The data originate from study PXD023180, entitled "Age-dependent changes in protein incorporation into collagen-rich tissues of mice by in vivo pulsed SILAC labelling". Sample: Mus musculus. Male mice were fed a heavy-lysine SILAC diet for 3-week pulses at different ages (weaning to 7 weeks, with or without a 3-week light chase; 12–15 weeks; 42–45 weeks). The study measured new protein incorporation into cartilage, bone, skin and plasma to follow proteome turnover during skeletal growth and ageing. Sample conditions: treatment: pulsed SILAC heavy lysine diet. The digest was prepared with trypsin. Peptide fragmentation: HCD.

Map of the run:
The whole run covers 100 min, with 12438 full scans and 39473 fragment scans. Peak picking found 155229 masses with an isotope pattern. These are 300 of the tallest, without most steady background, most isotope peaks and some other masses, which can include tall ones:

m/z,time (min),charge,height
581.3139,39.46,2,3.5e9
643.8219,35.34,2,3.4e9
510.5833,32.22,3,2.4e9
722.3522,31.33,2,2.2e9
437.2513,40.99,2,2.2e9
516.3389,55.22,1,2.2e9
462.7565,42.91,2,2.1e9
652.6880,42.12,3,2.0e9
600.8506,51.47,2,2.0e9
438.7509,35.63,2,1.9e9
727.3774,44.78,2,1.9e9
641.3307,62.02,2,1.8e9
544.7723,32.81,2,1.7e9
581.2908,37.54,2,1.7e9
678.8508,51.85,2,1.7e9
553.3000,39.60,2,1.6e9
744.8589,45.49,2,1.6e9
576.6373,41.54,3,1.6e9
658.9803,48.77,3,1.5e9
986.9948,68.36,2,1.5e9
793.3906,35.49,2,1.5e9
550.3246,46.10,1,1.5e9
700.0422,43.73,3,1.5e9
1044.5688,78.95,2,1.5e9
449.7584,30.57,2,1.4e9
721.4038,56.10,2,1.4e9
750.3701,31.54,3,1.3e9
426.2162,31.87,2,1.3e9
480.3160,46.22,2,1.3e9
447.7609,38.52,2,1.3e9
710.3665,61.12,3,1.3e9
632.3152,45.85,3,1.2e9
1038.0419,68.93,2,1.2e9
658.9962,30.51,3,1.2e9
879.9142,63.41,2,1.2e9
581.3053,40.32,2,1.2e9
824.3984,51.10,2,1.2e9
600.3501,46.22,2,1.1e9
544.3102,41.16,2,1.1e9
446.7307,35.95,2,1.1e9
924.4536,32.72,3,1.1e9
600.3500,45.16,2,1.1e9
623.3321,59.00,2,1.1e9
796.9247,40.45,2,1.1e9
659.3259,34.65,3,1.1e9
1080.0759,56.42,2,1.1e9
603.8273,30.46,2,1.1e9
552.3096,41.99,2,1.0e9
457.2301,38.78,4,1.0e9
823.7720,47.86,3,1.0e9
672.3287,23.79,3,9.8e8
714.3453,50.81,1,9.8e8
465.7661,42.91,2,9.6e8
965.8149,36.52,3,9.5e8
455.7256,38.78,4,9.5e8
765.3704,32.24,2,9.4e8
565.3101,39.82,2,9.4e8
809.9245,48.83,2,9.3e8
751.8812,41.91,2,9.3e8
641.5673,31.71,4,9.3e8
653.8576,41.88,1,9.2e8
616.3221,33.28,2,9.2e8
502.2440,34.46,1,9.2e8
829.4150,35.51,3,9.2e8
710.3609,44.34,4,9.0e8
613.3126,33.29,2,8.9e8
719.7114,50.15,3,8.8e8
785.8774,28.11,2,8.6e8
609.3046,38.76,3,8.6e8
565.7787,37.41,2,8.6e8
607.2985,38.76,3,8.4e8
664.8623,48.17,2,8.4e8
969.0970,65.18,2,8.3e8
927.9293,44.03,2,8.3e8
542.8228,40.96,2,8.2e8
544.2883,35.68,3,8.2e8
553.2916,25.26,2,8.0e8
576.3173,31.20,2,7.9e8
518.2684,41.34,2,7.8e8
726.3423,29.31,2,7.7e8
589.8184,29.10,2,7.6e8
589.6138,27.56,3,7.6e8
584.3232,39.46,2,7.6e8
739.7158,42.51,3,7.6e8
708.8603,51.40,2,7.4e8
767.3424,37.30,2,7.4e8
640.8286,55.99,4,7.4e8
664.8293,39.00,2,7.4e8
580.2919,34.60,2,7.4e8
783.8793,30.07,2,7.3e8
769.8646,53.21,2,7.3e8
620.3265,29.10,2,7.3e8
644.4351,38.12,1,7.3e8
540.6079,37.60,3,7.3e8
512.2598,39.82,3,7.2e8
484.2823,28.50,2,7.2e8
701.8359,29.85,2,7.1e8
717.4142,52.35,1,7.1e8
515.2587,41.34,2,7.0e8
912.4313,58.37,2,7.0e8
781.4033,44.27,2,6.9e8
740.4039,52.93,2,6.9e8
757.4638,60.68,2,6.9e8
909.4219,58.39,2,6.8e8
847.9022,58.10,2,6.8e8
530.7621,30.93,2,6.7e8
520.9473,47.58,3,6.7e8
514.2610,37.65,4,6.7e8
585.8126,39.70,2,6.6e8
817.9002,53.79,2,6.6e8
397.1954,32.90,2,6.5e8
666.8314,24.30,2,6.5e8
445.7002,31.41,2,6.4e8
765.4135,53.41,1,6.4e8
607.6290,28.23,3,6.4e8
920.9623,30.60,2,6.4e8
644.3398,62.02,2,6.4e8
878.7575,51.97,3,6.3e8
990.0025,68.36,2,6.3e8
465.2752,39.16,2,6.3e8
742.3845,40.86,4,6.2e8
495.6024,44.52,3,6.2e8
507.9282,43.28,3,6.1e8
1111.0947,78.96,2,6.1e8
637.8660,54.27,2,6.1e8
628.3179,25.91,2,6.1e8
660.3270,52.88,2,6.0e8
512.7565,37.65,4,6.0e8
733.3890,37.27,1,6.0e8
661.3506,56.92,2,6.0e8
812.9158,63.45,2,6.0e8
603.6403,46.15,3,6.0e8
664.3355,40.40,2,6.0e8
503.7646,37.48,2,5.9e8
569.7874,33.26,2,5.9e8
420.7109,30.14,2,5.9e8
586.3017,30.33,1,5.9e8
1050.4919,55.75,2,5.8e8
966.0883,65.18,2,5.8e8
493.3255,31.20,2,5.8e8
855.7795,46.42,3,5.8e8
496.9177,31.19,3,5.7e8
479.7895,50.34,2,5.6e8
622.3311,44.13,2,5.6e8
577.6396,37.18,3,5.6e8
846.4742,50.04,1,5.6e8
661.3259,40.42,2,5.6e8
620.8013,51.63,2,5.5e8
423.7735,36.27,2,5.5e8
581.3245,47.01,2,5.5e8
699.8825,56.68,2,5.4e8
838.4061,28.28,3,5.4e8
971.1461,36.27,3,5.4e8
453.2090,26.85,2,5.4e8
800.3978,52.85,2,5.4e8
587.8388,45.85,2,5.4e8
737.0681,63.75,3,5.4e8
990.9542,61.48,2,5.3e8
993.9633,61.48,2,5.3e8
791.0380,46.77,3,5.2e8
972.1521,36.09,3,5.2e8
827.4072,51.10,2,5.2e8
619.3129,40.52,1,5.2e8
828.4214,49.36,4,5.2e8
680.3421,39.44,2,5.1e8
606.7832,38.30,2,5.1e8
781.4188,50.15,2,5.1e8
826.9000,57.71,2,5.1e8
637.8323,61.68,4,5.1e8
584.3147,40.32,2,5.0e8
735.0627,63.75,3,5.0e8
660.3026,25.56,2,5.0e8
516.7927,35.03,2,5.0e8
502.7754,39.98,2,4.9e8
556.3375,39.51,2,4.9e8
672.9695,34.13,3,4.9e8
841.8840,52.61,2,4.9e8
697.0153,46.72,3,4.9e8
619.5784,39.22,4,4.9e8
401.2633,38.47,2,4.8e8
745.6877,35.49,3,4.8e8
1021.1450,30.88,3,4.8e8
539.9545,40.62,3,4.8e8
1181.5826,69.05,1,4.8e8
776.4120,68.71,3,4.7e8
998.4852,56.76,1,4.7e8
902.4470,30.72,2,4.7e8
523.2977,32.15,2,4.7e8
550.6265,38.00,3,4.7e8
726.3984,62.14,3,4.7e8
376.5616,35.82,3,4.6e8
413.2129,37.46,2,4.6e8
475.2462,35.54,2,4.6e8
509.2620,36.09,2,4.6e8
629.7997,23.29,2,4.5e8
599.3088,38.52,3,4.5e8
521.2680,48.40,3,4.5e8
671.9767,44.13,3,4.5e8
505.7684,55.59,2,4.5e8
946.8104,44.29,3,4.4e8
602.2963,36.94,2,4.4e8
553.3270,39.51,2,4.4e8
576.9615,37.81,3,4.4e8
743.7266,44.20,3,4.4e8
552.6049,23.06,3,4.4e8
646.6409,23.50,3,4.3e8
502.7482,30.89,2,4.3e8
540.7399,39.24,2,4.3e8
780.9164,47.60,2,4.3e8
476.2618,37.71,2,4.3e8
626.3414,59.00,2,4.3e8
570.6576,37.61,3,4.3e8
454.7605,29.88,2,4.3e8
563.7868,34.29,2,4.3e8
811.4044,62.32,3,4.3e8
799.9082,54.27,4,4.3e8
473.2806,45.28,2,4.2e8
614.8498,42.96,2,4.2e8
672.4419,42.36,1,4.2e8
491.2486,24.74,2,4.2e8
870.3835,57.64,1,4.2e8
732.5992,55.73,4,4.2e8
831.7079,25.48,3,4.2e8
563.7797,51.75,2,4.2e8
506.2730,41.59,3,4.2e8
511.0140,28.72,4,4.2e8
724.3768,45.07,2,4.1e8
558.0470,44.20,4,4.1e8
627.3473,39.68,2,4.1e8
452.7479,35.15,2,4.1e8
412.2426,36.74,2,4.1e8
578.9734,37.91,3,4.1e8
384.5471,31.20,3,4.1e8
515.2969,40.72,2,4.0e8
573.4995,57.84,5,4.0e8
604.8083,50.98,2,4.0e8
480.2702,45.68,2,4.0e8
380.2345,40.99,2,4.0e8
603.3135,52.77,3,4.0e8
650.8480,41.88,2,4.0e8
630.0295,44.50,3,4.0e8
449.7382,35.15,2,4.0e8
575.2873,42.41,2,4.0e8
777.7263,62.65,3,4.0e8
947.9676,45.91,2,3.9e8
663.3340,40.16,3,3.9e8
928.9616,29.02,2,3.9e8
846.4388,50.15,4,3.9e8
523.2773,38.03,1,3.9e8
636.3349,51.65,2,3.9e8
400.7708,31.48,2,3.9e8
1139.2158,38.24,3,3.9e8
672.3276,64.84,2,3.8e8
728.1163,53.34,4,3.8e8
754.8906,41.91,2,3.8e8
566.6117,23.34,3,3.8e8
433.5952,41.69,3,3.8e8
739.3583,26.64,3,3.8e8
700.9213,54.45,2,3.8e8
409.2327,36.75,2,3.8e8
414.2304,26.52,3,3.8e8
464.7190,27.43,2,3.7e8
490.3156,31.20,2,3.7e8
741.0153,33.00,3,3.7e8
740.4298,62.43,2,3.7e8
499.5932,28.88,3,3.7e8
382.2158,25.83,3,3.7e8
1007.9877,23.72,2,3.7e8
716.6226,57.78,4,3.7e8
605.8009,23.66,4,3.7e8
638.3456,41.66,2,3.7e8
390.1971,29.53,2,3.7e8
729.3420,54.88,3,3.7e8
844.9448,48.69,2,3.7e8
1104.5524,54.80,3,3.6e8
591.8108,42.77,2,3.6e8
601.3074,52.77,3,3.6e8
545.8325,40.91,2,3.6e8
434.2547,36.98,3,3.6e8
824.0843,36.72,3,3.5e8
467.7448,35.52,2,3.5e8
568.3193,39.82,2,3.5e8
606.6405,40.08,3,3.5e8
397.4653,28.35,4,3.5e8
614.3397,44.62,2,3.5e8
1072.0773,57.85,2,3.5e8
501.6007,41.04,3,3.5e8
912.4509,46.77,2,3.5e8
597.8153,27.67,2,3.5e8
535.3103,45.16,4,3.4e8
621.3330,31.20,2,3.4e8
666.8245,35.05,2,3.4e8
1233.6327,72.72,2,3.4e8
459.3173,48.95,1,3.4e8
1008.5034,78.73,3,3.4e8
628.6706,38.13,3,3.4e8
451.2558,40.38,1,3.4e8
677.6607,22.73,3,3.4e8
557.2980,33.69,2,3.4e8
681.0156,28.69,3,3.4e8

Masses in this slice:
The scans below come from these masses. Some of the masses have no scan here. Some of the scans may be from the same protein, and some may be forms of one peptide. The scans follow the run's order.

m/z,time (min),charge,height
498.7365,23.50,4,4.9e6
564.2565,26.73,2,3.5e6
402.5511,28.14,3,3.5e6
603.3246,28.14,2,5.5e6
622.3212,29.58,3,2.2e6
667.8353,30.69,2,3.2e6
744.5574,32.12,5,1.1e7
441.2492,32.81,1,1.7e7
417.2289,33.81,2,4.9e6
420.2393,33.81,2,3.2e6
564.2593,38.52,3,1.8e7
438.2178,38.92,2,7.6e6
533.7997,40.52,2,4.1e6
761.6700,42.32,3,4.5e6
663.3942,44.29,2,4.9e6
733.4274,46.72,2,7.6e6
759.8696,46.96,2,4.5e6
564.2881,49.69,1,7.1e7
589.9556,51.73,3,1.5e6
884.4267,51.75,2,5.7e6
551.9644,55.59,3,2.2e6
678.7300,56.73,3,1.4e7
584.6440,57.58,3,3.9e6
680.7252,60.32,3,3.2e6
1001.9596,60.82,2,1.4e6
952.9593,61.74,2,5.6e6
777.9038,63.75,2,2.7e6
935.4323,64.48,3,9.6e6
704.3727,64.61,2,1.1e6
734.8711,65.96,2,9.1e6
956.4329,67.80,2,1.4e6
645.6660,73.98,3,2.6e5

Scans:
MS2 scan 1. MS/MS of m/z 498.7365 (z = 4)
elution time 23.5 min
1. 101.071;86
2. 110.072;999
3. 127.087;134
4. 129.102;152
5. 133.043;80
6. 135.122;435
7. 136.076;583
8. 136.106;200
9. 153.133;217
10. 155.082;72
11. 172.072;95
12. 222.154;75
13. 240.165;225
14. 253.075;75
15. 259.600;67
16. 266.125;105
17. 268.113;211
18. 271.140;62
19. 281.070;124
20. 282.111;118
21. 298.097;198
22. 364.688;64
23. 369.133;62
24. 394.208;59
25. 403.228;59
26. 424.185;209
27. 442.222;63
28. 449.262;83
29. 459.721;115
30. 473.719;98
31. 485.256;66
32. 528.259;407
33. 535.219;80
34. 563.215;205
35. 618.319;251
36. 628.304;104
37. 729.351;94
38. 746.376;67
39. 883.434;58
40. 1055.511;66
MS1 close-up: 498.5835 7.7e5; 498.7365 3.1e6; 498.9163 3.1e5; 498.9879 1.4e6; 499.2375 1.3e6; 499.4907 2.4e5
Candidates, best first:
- C[+57.0215]HAGHLNGVYHQGGTYSK[+6.0201] | confident
Source protein: Fibrinogen gamma chain (Fgg, Q8VCM7)
What each peak is: 153.133: y1, 240.165: y2, 403.228: y3, 618.319: y6, 746.376: y7, 883.434: y8, 442.222: y8++, 298.097: b2, 369.133: b3, 563.215: b5, 282.111: b5++, 424.185: b8++, 473.719: b9++, 135.122: y1-H2O, 136.106: y1-NH3, 222.154: y2-H2O, 729.351: y7-NH3, 364.688: y7-H2O++, 133.043: a1, 535.219: a5, 172.072: internal NG, 266.125: internal HQ, 271.140: internal NGV, 528.259: internal VYHQ, 101.071: imm Q, 110.072: imm H, 136.076: imm Y

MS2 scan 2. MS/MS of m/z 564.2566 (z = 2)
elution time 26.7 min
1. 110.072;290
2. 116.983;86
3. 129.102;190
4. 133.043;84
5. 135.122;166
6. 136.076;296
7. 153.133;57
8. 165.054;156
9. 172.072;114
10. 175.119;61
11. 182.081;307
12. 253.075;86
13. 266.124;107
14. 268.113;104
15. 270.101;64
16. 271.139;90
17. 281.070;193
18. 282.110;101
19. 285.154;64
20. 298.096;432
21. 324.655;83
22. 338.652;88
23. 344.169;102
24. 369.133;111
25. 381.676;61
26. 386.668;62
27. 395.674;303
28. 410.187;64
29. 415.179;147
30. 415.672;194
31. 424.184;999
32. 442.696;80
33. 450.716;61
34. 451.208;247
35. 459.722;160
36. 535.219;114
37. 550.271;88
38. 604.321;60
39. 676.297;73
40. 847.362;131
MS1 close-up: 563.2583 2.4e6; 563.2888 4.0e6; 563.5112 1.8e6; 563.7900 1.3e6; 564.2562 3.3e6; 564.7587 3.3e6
Compared with scan 1, this peptide measures about 864.42 Da lighter. The peaks in common include scan 1's b2, b3, b5++ and b8++.
Candidates, best first:
- C[+57.0215]HAGHLNGVY | confident
Source protein: Fibrinogen gamma chain (Fgg, Q8VCM7)
What each peak is: 182.081: y1, 298.096: b2, 369.133: b3, 282.110: b5++, 676.297: b6, 338.652: b6++, 395.674: b7++, 847.362: b8, 424.184: b8++, 386.668: b7-H2O++, 415.179: b8-H2O++, 415.672: b8-NH3++, 133.043: a1, 270.101: a2, 172.072: internal NG, 266.124: internal HAG, 271.139: internal NGV, 285.154: internal LNG, 110.072: imm H, 136.076: imm Y

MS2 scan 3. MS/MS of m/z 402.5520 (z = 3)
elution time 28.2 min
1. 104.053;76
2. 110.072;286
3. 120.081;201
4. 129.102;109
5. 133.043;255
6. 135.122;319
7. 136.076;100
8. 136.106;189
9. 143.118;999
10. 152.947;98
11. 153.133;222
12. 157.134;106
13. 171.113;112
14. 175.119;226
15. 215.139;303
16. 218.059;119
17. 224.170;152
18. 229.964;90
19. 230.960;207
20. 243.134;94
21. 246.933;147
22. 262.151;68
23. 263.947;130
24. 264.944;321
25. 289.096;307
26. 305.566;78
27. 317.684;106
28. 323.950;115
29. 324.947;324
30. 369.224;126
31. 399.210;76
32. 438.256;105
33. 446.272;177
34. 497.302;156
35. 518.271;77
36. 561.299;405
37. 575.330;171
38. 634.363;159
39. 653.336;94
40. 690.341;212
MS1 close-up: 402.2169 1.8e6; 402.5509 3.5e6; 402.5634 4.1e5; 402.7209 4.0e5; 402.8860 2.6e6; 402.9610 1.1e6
Candidates, best first:
- GLC[+57.0215]GAIHSSVAK[+6.0201] | confident
Source protein: ATP synthase F(1) complex subunit gamma, mitochondrial (Atp5f1c, Q91VR2)
What each peak is: 153.133: y1, 224.170: y2, 497.302: y5, 634.363: y6, 317.684: y6++, 438.256: y9++, 518.271: y10++, 171.113: b2, 135.122: y1-H2O, 136.106: y1-NH3, 143.118: a2, 289.096: internal C[+57.0215]GA, 110.072: imm H, 133.043: imm C(cam)

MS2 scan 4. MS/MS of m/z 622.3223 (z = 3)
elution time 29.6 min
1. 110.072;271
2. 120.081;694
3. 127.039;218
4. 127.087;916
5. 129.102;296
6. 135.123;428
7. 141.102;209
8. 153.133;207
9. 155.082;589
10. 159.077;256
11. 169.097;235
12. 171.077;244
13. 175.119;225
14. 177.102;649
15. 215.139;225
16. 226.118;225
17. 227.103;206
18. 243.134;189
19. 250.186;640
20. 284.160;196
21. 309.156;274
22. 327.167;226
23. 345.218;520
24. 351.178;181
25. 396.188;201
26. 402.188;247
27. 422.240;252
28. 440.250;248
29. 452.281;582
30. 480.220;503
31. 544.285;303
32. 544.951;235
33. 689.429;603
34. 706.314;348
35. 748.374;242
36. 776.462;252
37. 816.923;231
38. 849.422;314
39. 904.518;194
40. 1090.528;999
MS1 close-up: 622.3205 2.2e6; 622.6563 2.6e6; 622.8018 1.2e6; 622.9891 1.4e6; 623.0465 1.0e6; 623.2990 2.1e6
Candidates, best first:
- VNHEPEPASGASPGATIPK[+6.0201] | confident
Source protein: Myc box-dependent-interacting protein 1 (Bin1, O08539)
What each peak is: 153.133: y1, 250.186: y2, 689.429: y7, 345.218: y7++, 776.462: y8, 904.518: y10, 351.178: b3, 480.220: b4, 706.314: b6, 402.188: b7++, 135.123: y1-H2O, 226.118: internal PGA, 327.167: internal PGAT, 440.250: internal PGATI, 110.072: imm H

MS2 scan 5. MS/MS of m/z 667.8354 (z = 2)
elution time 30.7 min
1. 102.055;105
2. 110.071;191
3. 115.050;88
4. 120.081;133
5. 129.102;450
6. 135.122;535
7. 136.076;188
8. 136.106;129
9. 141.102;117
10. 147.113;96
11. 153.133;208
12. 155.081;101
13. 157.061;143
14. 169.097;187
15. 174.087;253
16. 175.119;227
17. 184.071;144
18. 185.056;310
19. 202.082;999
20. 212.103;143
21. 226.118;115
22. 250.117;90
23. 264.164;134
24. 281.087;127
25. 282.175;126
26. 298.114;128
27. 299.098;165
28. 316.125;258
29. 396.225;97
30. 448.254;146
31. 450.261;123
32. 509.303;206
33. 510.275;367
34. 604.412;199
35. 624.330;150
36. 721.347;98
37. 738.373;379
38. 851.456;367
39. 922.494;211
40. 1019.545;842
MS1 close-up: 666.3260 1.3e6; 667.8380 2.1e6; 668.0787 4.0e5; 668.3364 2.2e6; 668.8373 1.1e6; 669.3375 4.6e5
Candidates, best first:
- NSNPALNDNLEK[+6.0201] | confident
Source protein: Chloride intracellular channel protein 1 (Clic1, Q9Z1Q5)
What each peak is: 153.133: y1, 282.175: y2, 509.303: y4, 624.330: y5, 738.373: y6, 851.456: y7, 922.494: y8, 1019.545: y9, 510.275: y9++, 202.082: b2, 316.125: b3, 135.122: y1-H2O, 136.106: y1-NH3, 264.164: y2-H2O, 721.347: y6-NH3, 184.071: b2-H2O, 185.056: b2-NH3, 298.114: b3-H2O, 299.098: b3-NH3, 174.087: a2, 141.102: internal PA-CO, 169.097: internal PA, 212.103: internal NP, 396.225: internal NPAL, 102.055: imm E

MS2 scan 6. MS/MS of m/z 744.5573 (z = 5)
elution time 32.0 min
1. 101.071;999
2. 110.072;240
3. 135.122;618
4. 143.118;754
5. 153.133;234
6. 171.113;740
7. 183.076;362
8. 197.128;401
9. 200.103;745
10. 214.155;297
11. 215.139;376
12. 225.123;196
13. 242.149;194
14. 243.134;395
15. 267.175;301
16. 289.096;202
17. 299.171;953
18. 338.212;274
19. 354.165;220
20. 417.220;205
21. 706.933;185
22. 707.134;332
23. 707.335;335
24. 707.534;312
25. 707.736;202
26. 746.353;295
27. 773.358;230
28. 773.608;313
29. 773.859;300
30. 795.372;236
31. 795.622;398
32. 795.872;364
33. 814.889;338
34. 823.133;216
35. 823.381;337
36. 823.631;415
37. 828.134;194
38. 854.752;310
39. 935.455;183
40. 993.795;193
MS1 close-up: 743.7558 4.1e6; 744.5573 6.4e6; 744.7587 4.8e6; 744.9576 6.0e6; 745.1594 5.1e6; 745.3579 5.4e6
Candidates, best first:
- VAQLEAQC[+57.0215]QEPC[+57.0215]K[+6.0201]DSVQIHDTTGK[+6.0201]DC[+57.0215]QEIANK[+6.0201] | fairly confident
Source protein: Fibrinogen gamma chain (Fgg, Q8VCM7)
What each peak is: 153.133: y1, 267.175: y2, 338.212: y3, 746.353: y13++, 814.889: y14++, 935.455: y16++, 854.752: y22+++, 993.795: y25+++, 171.113: b2, 299.171: b3, 135.122: y1-H2O, 143.118: a2, 101.071: imm Q, 110.072: imm H

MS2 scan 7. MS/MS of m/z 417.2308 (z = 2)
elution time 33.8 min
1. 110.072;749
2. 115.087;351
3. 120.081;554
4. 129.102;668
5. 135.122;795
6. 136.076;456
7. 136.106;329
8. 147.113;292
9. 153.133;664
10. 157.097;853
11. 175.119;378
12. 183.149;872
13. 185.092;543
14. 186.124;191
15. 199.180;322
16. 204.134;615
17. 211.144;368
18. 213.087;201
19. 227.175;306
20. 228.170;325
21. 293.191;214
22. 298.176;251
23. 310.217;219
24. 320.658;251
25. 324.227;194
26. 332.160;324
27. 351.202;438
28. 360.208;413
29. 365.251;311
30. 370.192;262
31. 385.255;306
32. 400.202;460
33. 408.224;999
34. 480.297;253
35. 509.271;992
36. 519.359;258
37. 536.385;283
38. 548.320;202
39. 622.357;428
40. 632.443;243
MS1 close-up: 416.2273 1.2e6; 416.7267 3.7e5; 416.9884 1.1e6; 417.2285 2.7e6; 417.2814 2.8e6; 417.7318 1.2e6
Candidates, best first:
- NPITGFGK | confident
Source protein: Four and a half LIM domains protein 1 (Fhl1, P97447)
What each peak is: 147.113: y1, 204.134: y2, 351.202: y3, 408.224: y4, 509.271: y5, 622.357: y6, 360.208: y7++, 129.102: y1-H2O, 186.124: y2-H2O, 120.081: imm F

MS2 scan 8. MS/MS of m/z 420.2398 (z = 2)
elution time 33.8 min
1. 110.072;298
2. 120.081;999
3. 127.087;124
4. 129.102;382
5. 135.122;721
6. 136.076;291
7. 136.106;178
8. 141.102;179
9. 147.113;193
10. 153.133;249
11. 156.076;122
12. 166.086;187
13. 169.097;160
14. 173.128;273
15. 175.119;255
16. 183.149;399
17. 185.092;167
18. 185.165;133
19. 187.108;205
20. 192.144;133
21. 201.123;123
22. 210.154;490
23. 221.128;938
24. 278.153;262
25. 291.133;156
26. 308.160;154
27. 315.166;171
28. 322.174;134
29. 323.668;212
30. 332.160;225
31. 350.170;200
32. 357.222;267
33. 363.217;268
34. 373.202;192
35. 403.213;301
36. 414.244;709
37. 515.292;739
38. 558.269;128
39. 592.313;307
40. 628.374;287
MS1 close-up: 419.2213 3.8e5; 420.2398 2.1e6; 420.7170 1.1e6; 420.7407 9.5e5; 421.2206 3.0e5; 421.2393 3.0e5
Relative to scan 7, this peptide measures about 6.02 Da heavier. Moved by the same mass: scan 7's y1 to 153.133, y2 to 210.154, y3 to 357.222, y4 to 414.244, y5 to 515.292.
Candidates, best first:
- NPITGFGK[+6.0201] | confident
Source protein: Four and a half LIM domains protein 1 (Fhl1, P97447)
What each peak is: 153.133: y1, 210.154: y2, 357.222: y3, 414.244: y4, 515.292: y5, 628.374: y6, 363.217: y7++, 135.122: y1-H2O, 136.106: y1-NH3, 192.144: y2-H2O, 308.160: b3-NH3, 120.081: imm F

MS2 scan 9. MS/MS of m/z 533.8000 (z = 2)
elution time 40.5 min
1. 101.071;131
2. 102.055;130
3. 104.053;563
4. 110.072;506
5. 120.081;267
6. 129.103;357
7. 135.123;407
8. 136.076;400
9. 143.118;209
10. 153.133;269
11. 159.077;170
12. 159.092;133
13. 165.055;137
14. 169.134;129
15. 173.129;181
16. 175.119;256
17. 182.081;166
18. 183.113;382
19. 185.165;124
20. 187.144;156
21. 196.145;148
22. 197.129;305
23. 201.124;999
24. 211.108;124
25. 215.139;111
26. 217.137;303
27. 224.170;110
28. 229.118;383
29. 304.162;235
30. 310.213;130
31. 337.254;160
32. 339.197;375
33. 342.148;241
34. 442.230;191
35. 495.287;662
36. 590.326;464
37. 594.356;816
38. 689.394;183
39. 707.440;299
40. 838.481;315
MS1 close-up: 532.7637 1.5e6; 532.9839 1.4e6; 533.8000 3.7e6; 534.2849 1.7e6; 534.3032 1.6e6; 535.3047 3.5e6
Candidates, best first:
- EVMIVGVGEK[+6.0201] | confident
Source protein: ATP synthase F(1) complex subunit gamma, mitochondrial (Atp5f1c, Q91VR2)
What each peak is: 153.133: y1, 339.197: y3, 495.287: y5, 594.356: y6, 707.440: y7, 838.481: y8, 229.118: b2, 135.123: y1-H2O, 211.108: b2-H2O, 342.148: b3-H2O, 102.055: a1, 201.124: a2, 104.053: imm M

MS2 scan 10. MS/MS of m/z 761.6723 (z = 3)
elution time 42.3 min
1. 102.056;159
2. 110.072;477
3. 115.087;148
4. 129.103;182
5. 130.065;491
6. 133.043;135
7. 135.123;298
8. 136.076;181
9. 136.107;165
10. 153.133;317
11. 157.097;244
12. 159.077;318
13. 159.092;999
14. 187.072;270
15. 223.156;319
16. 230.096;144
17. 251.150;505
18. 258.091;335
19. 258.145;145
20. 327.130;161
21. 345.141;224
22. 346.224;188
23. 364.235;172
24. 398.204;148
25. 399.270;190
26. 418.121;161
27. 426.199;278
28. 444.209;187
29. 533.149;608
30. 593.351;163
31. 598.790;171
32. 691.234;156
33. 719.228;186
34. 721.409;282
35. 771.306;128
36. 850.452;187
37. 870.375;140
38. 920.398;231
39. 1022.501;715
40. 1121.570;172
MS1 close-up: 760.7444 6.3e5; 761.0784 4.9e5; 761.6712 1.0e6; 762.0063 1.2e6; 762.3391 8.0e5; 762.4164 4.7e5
Candidates, best first:
- VGTGEPC[+57.0215]C[+57.0215]DWVGDEGAGHFVK[+6.0201] | confident
Source protein: 6-phosphogluconate dehydrogenase, decarboxylating (Pgd, Q9DCD0)
What each peak is: 153.133: y1, 399.270: y3, 593.351: y5, 721.409: y7, 850.452: y8, 1022.501: y10, 1121.570: y11, 920.398: y16++, 157.097: b2, 258.145: b3, 444.209: b5, 135.123: y1-H2O, 136.107: y1-NH3, 426.199: b5-H2O, 129.103: a2, 159.077: internal GT, 187.072: internal GE, 230.096: internal PC[+57.0215]-CO, 258.091: internal PC[+57.0215], 345.141: internal GTGE, 418.121: internal PC[+57.0215]C[+57.0215], 533.149: internal PC[+57.0215]C[+57.0215]D, 719.228: internal PC[+57.0215]C[+57.0215]DW, 102.056: imm E, 110.072: imm H, 133.043: imm C(cam), 159.092: imm W

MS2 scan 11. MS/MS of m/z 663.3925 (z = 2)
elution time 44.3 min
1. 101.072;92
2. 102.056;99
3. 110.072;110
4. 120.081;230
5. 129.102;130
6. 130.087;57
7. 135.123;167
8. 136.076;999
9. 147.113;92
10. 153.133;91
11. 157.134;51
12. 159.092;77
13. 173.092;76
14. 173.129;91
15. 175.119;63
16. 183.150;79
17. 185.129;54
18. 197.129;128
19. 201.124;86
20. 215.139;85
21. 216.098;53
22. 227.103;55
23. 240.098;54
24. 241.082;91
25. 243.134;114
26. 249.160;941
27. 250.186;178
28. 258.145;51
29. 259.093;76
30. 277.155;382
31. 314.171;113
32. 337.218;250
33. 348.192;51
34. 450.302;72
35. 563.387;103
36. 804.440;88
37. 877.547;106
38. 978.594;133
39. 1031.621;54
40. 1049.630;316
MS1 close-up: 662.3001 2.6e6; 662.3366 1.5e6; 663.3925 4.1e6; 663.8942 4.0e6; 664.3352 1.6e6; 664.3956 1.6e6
Candidates, best first:
- YLATSQVLLSPK[+6.0201] | confident
Source protein: Immunoglobulin heavy constant mu (Ighm, P01872)
What each peak is: 153.133: y1, 250.186: y2, 337.218: y3, 450.302: y4, 563.387: y5, 877.547: y8, 978.594: y9, 1049.630: y10, 277.155: b2, 348.192: b3, 135.123: y1-H2O, 1031.621: y10-H2O, 249.160: a2, 157.134: internal LA-CO, 173.092: internal AT, 173.129: internal LS-CO, 185.129: internal LA, 201.124: internal LS, 216.098: internal SQ, 101.072: imm Q, 136.076: imm Y

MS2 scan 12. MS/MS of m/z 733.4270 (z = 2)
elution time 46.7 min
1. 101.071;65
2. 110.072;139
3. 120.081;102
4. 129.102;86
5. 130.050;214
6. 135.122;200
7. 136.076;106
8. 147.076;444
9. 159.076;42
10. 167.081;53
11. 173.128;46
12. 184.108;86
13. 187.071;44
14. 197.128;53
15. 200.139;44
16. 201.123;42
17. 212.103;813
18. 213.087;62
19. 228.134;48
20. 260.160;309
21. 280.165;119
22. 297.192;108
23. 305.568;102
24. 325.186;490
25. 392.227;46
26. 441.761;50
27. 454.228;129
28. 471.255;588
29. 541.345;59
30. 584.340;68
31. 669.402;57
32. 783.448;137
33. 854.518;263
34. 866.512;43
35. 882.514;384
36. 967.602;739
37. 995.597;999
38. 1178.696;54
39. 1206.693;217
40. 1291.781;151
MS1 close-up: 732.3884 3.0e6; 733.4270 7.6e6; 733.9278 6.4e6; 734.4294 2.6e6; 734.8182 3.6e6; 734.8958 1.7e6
Candidates, best first: unknown

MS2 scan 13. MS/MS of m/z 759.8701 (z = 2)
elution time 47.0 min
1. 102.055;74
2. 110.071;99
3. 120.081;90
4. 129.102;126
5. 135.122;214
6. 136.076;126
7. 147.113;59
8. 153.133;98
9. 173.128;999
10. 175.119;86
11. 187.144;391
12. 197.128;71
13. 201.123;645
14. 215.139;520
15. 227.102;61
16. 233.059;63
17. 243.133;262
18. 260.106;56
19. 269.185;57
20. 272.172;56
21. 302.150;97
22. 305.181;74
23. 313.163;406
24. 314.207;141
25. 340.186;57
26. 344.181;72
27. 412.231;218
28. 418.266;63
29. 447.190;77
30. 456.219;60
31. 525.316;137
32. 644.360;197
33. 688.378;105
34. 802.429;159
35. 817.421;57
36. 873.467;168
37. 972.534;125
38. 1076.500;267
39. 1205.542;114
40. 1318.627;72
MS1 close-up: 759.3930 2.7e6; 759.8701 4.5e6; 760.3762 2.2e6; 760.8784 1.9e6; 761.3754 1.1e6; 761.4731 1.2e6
Candidates, best first:
- SILEGSDEYLVC[+57.0215]K[+6.0201] | fairly confident
Source protein: Immunoglobulin heavy constant mu (Ighm, P01872)
What each peak is: 153.133: y1, 313.163: y2, 412.231: y3, 525.316: y4, 688.378: y5, 817.421: y6, 1076.500: y9, 1205.542: y10, 1318.627: y11, 201.123: b2, 314.207: b3, 135.122: y1-H2O, 173.128: a2, 215.139: internal LE-CO, 243.133: internal LE, 260.106: internal VC[+57.0215], 102.055: imm E, 136.076: imm Y

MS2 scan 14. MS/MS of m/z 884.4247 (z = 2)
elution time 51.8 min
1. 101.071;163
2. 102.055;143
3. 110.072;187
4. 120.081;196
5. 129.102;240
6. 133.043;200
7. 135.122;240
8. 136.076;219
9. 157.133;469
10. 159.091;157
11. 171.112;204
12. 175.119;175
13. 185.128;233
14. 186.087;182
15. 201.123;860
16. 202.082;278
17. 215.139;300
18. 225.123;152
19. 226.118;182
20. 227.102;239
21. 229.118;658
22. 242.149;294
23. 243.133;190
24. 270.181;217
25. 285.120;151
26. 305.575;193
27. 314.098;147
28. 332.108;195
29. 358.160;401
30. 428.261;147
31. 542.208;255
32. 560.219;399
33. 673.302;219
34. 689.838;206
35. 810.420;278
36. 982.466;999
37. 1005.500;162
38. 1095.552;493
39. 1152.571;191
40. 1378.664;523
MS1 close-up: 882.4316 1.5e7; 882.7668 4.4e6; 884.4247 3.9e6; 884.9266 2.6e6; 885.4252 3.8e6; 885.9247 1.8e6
Candidates, best first:
- DLESDIIGDTSGHFQK[+6.0201] | fairly confident
Source protein: Annexin A6 (Anxa6, P14824)
What each peak is: 428.261: y3, 810.420: y7, 982.466: y9, 1095.552: y10, 229.118: b2, 358.160: b3, 560.219: b5, 673.302: b6, 135.122: y1-H2O, 542.208: b5-H2O, 201.123: a2, 171.112: internal IG, 215.139: internal LE-CO, 225.123: internal LE-H2O, 243.133: internal LE, 314.098: internal ESD-H2O, 332.108: internal ESD, 101.071: imm Q, 102.055: imm E, 110.072: imm H, 120.081: imm F

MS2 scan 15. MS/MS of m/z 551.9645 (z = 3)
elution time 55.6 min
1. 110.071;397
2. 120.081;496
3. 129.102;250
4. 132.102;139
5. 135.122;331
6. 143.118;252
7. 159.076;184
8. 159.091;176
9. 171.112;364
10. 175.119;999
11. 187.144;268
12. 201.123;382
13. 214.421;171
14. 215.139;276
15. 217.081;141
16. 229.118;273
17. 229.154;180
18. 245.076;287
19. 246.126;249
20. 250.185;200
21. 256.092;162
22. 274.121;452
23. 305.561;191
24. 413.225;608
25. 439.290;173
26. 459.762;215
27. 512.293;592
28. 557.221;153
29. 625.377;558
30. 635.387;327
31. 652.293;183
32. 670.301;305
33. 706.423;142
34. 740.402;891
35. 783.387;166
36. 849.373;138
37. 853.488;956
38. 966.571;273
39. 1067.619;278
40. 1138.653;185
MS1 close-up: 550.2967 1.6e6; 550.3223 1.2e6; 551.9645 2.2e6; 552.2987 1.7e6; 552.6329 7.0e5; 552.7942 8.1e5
Candidates, best first:
- IGTDEATIIDIVTHR | confident
Source protein: Annexin A6 (Anxa6, P14824)
What each peak is: 175.119: y1, 413.225: y3, 512.293: y4, 625.377: y5, 740.402: y6, 853.488: y7, 966.571: y8, 1067.619: y9, 1138.653: y10, 171.112: b2, 670.301: b7-H2O, 783.387: b8-H2O, 143.118: a2, 159.076: internal GT, 187.144: internal TI-CO, 201.123: internal VT, 215.139: internal TI, 217.081: internal TD, 229.118: internal ID, 245.076: internal DE, 110.071: imm H

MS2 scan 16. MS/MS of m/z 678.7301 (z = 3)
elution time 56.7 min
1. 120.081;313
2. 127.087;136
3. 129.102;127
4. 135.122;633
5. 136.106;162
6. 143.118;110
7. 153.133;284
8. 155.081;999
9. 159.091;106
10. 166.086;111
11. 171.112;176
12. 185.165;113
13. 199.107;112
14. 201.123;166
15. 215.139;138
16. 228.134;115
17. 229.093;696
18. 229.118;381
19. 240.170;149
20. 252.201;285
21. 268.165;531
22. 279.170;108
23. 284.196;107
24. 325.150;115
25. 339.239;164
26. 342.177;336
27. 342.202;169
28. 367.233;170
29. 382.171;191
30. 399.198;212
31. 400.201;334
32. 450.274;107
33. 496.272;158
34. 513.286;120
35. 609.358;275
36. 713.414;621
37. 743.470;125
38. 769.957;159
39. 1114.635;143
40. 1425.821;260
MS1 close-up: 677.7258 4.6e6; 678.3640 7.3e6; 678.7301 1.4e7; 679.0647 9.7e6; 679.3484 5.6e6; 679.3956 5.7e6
Candidates, best first:
- PGIVELPTLEELK[+6.0201]VEEVK[+6.0201] | confident
Source protein: NADH dehydrogenase [ubiquinone] 1 alpha subcomplex subunit 8 (Ndufa8, Q9DCJ5)
What each peak is: 153.133: y1, 252.201: y2, 743.470: y6, 1114.635: y9, 769.957: y13++, 155.081: b2, 268.165: b3, 367.233: b4, 496.272: b5, 609.358: b6, 1425.821: b13, 713.414: b13++, 135.122: y1-H2O, 136.106: y1-NH3, 127.087: a2, 240.170: a3, 339.239: a4, 143.118: internal GI-CO, 171.112: internal GI, 199.107: internal PT, 201.123: internal VE-CO, 215.139: internal TL, 229.118: internal VE, 342.202: internal IVE

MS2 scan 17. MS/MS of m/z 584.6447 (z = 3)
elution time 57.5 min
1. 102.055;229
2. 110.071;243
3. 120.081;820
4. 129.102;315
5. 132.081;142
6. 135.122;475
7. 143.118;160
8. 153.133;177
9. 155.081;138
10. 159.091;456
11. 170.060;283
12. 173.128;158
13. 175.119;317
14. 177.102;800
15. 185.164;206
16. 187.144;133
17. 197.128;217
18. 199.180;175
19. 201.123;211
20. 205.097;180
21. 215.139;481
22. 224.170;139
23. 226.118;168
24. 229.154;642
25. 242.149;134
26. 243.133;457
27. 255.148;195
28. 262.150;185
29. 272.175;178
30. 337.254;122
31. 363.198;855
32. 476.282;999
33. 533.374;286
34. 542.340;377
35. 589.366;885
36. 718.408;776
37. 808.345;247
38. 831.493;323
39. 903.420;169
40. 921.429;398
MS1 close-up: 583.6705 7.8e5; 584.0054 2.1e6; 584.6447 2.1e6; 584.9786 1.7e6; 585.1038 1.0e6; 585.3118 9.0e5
Candidates, best first:
- GFGSDKESILELITSR | confident
Source protein: Annexin A6 (Anxa6, P14824)
What each peak is: 175.119: y1, 262.150: y2, 363.198: y3, 476.282: y4, 589.366: y5, 718.408: y6, 831.493: y7, 205.097: b2, 808.345: b8, 921.429: b9, 903.420: b9-H2O, 177.102: a2, 173.128: internal SI-CO, 187.144: internal IT-CO, 197.128: internal IT-H2O, 201.123: internal SI, 215.139: internal IT, 243.133: internal LE, 102.055: imm E, 120.081: imm F

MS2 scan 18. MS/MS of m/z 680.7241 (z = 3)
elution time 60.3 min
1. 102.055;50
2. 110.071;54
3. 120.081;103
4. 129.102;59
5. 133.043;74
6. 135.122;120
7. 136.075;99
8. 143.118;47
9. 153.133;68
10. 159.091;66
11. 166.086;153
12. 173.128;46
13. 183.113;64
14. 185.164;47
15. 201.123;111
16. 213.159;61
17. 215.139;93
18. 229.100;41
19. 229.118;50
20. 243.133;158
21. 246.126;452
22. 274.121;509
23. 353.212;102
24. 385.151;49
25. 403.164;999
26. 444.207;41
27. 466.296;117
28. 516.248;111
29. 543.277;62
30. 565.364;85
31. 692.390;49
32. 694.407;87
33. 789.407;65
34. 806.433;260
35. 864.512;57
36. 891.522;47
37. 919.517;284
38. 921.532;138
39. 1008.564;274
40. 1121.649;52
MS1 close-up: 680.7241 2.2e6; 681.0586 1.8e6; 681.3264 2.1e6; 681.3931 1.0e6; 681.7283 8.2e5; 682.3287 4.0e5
Candidates, best first:
- K[+6.0201]LELSDNIISGGLEVLAEK[+6.0201] | confident
Source protein: Acidic leucine-rich nuclear phosphoprotein 32 family member E (Anp32e, P97822)
What each peak is: 153.133: y1, 353.212: y3, 466.296: y4, 565.364: y5, 694.407: y6, 864.512: y8, 921.532: y9, 1008.564: y10, 1121.649: y11, 692.390: b6, 806.433: b7, 919.517: b8, 135.122: y1-H2O, 789.407: b7-NH3, 891.522: a8, 102.055: imm E

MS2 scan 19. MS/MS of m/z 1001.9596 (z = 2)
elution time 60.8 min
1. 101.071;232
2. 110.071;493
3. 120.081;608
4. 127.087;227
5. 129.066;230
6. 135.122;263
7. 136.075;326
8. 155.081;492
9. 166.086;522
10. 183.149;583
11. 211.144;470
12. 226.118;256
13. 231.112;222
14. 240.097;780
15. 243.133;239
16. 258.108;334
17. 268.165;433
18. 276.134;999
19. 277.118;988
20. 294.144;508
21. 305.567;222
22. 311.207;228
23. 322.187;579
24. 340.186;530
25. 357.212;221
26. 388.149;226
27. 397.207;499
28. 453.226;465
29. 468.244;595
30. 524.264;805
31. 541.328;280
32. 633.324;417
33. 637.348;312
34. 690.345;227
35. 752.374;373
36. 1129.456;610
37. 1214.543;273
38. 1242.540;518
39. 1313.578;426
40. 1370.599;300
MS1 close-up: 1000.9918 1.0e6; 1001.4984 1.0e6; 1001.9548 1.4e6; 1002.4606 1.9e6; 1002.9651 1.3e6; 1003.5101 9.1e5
Candidates, best first:
- AIHMALDC[+57.0215]C[+57.0215]GIAGPLEQF | confident
Source protein: CD9 antigen (Cd9, P40240)
What each peak is: 166.086: y1, 294.144: y2, 633.324: y5, 690.345: y6, 322.187: b3, 453.226: b4, 524.264: b5, 637.348: b6, 752.374: b7, 1129.456: b10, 1242.540: b11, 1313.578: b12, 1370.599: b13, 276.134: y2-H2O, 277.118: y2-NH3, 1214.543: a11, 127.087: internal GP-CO, 129.066: internal AG, 155.081: internal GP, 183.149: internal PL-CO, 211.144: internal PL, 226.118: internal AGP, 240.097: internal EQ-H2O, 243.133: internal LE, 258.108: internal EQ, 268.165: internal GPL, 340.186: internal PLE, 397.207: internal GPLE, 468.244: internal PLEQ, 101.071: imm Q, 110.071: imm H, 120.081: imm F

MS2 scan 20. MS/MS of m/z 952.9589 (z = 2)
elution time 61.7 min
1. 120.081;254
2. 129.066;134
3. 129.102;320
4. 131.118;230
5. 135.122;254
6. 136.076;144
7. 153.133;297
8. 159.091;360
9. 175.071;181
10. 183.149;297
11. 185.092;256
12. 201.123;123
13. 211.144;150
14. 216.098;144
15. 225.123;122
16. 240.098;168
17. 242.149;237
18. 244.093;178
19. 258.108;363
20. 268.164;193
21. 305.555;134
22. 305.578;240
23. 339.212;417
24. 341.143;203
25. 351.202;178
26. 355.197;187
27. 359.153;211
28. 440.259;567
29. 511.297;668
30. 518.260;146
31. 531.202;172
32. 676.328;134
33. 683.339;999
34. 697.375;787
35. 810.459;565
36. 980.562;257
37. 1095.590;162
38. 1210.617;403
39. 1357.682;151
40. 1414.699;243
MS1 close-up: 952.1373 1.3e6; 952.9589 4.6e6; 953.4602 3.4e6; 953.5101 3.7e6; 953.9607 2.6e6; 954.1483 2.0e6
Candidates, best first:
- SSTTNGFDDGIIWATWK[+6.0201] | confident
Source protein: Fibrinogen gamma chain (Fgg, Q8VCM7)
What each peak is: 153.133: y1, 339.212: y2, 440.259: y3, 511.297: y4, 697.375: y5, 810.459: y6, 980.562: y8, 1095.590: y9, 1210.617: y10, 1357.682: y11, 1414.699: y12, 175.071: b2, 135.122: y1-H2O, 258.108: b3-H2O, 359.153: b4-H2O, 531.202: b6-NH3, 216.098: internal TN, 120.081: imm F, 159.091: imm W

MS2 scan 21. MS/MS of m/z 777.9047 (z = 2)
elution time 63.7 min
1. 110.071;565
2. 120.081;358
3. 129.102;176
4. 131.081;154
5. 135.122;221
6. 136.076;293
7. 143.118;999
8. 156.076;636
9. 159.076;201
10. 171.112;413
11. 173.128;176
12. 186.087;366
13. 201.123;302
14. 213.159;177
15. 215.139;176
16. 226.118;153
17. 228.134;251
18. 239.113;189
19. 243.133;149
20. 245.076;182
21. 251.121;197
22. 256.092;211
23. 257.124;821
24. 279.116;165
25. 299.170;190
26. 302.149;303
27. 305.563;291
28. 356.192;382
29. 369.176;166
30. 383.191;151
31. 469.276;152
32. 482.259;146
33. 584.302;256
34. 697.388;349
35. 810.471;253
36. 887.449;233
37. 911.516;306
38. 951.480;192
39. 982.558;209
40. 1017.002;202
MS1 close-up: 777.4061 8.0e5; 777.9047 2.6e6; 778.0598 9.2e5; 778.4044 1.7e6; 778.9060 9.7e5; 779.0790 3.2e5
Candidates, best first:
- GIGTDEATIIDIVTH | confident
Source protein: Annexin A6 (Anxa6, P14824)
What each peak is: 156.076: y1, 257.124: y2, 356.192: y3, 469.276: y4, 584.302: y5, 697.388: y6, 810.471: y7, 911.516: y8, 982.558: y9, 171.112: b2, 228.134: b3, 239.113: y2-H2O, 143.118: a2, 131.081: internal GT-CO, 159.076: internal GT, 173.128: internal VT-CO, 201.123: internal VT, 213.159: internal IV, 215.139: internal TI, 245.076: internal DE, 110.071: imm H

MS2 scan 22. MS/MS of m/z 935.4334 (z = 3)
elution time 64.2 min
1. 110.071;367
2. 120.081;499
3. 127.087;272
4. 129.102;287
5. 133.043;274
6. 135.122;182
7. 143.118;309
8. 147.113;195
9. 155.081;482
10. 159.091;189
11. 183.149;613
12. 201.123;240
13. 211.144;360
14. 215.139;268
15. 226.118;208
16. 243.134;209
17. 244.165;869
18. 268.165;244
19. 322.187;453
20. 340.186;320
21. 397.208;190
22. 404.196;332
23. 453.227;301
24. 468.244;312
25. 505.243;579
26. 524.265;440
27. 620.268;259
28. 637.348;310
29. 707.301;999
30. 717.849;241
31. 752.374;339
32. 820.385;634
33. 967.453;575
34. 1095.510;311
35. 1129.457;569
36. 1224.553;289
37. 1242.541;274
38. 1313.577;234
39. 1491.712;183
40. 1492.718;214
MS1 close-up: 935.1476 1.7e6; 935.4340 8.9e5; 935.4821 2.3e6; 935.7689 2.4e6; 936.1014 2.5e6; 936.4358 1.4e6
Against scan 19, this peptide measures about 801.37 Da heavier. Shared peaks include that scan's b3, b4, b5, b6, b7, b10, b11 and b12. Moved by the same mass: that scan's y1 to 967.453 (y8 here), y2 to 1095.510 (y9 here), y6 to 1491.712 (y13 here).
Candidates, best first:
- AIHMALDC[+57.0215]C[+57.0215]GIAGPLEQFISDTC[+57.0215]PK | confident
Source protein: CD9 antigen (Cd9, P40240)
What each peak is: 147.113: y1, 244.165: y2, 404.196: y3, 505.243: y4, 620.268: y5, 707.301: y6, 820.385: y7, 967.453: y8, 1095.510: y9, 1224.553: y10, 717.849: y12++, 1491.712: y13, 322.187: b3, 453.227: b4, 524.265: b5, 637.348: b6, 752.374: b7, 1129.457: b10, 1242.541: b11, 1313.577: b12, 129.102: y1-H2O, 127.087: internal GP-CO, 155.081: internal GP, 183.149: internal PL-CO, 201.123: internal IS, 211.144: internal PL, 215.139: internal LE-CO, 226.118: internal AGP, 243.134: internal LE, 268.165: internal GPL, 340.186: internal PLE, 397.208: internal GPLE, 468.244: internal PLEQ, 110.071: imm H, 120.081: imm F, 133.043: imm C(cam), 1492.718: y13 iso1

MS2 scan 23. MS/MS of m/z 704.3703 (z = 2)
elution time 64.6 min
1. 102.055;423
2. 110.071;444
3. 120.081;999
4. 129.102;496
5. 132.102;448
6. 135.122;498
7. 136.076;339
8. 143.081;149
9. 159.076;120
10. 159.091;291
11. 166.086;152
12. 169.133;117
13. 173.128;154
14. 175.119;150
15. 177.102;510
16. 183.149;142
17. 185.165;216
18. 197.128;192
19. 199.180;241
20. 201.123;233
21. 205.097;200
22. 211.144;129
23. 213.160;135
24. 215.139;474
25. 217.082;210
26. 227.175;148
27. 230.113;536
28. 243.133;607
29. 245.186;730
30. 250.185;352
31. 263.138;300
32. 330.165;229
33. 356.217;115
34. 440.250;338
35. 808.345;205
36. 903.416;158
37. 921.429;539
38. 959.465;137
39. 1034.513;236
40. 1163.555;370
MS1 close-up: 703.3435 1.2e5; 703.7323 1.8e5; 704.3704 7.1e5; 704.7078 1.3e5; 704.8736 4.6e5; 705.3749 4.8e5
Against scan 17, the neutral mass is about 344.19 Da lighter. Shared peaks include that scan's b2, b8 and b9. Shifted by that mass: that scan's y5 to 245.186 (y2 here).
Candidates, best first:
- GFGSDKESILELI | confident
Source protein: Annexin A6 (Anxa6, P14824)
What each peak is: 132.102: y1, 245.186: y2, 205.097: b2, 808.345: b8, 921.429: b9, 1034.513: b10, 1163.555: b11, 227.175: y2-H2O, 356.217: y3-H2O, 903.416: b9-H2O, 177.102: a2, 330.165: internal ESI, 102.055: imm E, 120.081: imm F

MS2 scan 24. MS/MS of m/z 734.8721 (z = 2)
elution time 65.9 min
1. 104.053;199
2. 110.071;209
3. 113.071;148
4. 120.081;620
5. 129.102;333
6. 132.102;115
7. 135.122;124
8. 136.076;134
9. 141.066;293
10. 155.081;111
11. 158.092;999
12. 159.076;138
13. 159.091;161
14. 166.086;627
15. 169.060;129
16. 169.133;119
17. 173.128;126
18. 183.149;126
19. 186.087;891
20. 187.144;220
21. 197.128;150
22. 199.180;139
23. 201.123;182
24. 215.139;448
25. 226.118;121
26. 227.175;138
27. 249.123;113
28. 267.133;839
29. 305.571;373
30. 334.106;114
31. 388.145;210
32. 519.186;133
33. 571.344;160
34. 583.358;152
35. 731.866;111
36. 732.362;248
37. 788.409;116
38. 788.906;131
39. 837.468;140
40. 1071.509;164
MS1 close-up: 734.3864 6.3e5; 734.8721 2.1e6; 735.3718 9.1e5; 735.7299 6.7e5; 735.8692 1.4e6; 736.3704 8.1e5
Candidates, best first:
- NASDMIDKLTLTF | confident
Source protein: ATP synthase F(1) complex subunit gamma, mitochondrial (Atp5f1c, Q91VR2)
What each peak is: 166.086: y1, 267.133: y2, 837.468: y7, 186.087: b2, 388.145: b4, 519.186: b5, 249.123: y2-H2O, 169.060: b2-NH3, 1071.509: b10-H2O, 158.092: a2, 141.066: internal AS-H2O, 159.076: internal AS, 187.144: internal LT-CO, 197.128: internal LT-H2O, 215.139: internal LT, 334.106: internal SDM, 104.053: imm M, 120.081: imm F

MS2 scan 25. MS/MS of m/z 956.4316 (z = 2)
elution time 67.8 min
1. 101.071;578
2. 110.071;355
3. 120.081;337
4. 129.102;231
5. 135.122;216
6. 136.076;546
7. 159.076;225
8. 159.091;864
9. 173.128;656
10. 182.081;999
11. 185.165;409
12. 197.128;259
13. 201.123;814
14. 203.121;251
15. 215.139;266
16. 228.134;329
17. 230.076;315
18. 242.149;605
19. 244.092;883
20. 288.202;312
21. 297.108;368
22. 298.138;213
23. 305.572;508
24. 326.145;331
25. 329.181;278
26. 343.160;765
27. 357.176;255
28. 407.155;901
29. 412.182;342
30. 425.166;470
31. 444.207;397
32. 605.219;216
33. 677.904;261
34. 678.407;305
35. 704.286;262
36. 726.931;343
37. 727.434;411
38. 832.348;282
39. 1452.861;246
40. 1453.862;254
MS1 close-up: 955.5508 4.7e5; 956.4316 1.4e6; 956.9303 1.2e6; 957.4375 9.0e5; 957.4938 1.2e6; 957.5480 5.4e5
Candidates, best first:
- WSTDDVQINDISLQDY | fairly confident
Source protein: Small ribosomal subunit protein uS7 (Rps5, P97461)
What each peak is: 182.081: y1, 297.108: y2, 425.166: y3, 605.219: b5, 704.286: b6, 832.348: b7, 407.155: y3-H2O, 329.181: internal SLQ, 343.160: internal DVQ, 357.176: internal LQD, 444.207: internal SLQD, 101.071: imm Q, 136.076: imm Y, 159.091: imm W

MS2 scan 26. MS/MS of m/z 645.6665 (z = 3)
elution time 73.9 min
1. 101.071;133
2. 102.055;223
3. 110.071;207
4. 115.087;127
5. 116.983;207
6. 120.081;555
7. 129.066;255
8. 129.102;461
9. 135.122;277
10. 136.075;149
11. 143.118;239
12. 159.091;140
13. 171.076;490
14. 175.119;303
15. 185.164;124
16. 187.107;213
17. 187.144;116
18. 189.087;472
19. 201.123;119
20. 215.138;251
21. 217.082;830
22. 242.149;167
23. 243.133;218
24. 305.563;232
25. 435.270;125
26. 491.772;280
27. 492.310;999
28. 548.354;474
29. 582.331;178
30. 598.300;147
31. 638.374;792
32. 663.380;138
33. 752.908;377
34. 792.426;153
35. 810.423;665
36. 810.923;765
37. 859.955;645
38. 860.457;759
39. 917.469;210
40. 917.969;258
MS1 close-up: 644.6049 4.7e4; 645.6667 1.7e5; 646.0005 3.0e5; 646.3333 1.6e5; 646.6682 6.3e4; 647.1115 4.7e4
Candidates, best first:
- TDVDNDLRTLEDILFR | confident
Source protein: Fibrinogen gamma chain (Fgg, Q8VCM7)
What each peak is: 175.119: y1, 435.270: y3, 548.354: y4, 663.380: y5, 792.426: y6, 638.374: y10++, 752.908: y12++, 810.423: y13++, 859.955: y14++, 917.469: y15++, 217.082: b2, 189.087: a2, 187.144: internal TL-CO, 215.138: internal TL, 243.133: internal LE, 102.055: imm E, 120.081: imm F, 810.923: y13++ iso1, 860.457: y14++ iso1, 917.969: y15++ iso1

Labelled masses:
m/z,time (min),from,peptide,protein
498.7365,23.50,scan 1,C[+57.0215]HAGHLNGVYHQGGTYSK[+6.0201],Fgg
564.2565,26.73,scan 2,C[+57.0215]HAGHLNGVY,Fgg
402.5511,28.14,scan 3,GLC[+57.0215]GAIHSSVAK[+6.0201],Atp5f1c
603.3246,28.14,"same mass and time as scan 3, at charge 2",GLC[+57.0215]GAIHSSVAK[+6.0201],Atp5f1c
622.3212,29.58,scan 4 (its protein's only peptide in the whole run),VNHEPEPASGASPGATIPK[+6.0201],Bin1 (rests on one peptide)
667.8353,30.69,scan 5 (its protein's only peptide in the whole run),NSNPALNDNLEK[+6.0201],Clic1 (rests on one peptide)
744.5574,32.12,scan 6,VAQLEAQC[+57.0215]QEPC[+57.0215]K[+6.0201]DSVQIHDTTGK[+6.0201]DC[+57.0215]QEIANK[+6.0201],Fgg
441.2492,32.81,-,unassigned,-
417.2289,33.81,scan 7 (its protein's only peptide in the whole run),NPITGFGK,Fhl1 (rests on one peptide)
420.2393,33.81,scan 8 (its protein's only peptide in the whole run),NPITGFGK[+6.0201],Fhl1 (rests on one peptide)
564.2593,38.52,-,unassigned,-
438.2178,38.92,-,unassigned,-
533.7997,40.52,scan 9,EVMIVGVGEK[+6.0201],Atp5f1c
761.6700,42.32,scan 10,VGTGEPC[+57.0215]C[+57.0215]DWVGDEGAGHFVK[+6.0201],Pgd
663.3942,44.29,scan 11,YLATSQVLLSPK[+6.0201],Ighm
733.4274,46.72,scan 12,unassigned,-
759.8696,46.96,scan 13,SILEGSDEYLVC[+57.0215]K[+6.0201],Ighm
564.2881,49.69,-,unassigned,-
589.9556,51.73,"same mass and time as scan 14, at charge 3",DLESDIIGDTSGHFQK[+6.0201],Anxa6
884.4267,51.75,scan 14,DLESDIIGDTSGHFQK[+6.0201],Anxa6
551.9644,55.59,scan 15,IGTDEATIIDIVTHR,Anxa6
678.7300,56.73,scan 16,PGIVELPTLEELK[+6.0201]VEEVK[+6.0201],Ndufa8
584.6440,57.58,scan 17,GFGSDKESILELITSR,Anxa6
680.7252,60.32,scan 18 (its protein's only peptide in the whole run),K[+6.0201]LELSDNIISGGLEVLAEK[+6.0201],Anp32e (rests on one peptide)
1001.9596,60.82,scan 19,AIHMALDC[+57.0215]C[+57.0215]GIAGPLEQF,Cd9
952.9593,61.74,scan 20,SSTTNGFDDGIIWATWK[+6.0201],Fgg
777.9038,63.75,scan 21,GIGTDEATIIDIVTH,Anxa6
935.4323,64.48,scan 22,AIHMALDC[+57.0215]C[+57.0215]GIAGPLEQFISDTC[+57.0215]PK,Cd9
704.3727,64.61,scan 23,GFGSDKESILELI,Anxa6
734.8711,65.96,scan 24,NASDMIDKLTLTF,Atp5f1c
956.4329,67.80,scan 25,WSTDDVQINDISLQDY,Rps5
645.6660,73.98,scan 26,TDVDNDLRTLEDILFR,Fgg

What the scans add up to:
- Scans 1, 2, 6, 20 and 26: 5 peptides of Fibrinogen gamma chain (Fgg, Q8VCM7). These scans cover residues 59-74, 153-184 and 364-398 of its 436 residues.
- Scans 3, 9 and 24: 3 peptides of ATP synthase F(1) complex subunit gamma, mitochondrial (Atp5f1c, Q91VR2). These scans cover residues 101-112, 127-136 and 263-275 of its 298 residues.
- Scans 11 and 13: 2 peptides of Immunoglobulin heavy constant mu (Ighm, P01872). These scans cover residues 65-89 of its 454 residues.
- Scans 14, 15, 17, 21 and 23: 5 peptides of Annexin A6 (Anxa6, P14824). These scans cover residues 35-50, 141-156 and 378-393 of its 673 residues.
- Scans 19 and 22: 2 peptides of CD9 antigen (Cd9, P40240). These scans cover residues 143-167 of its 226 residues.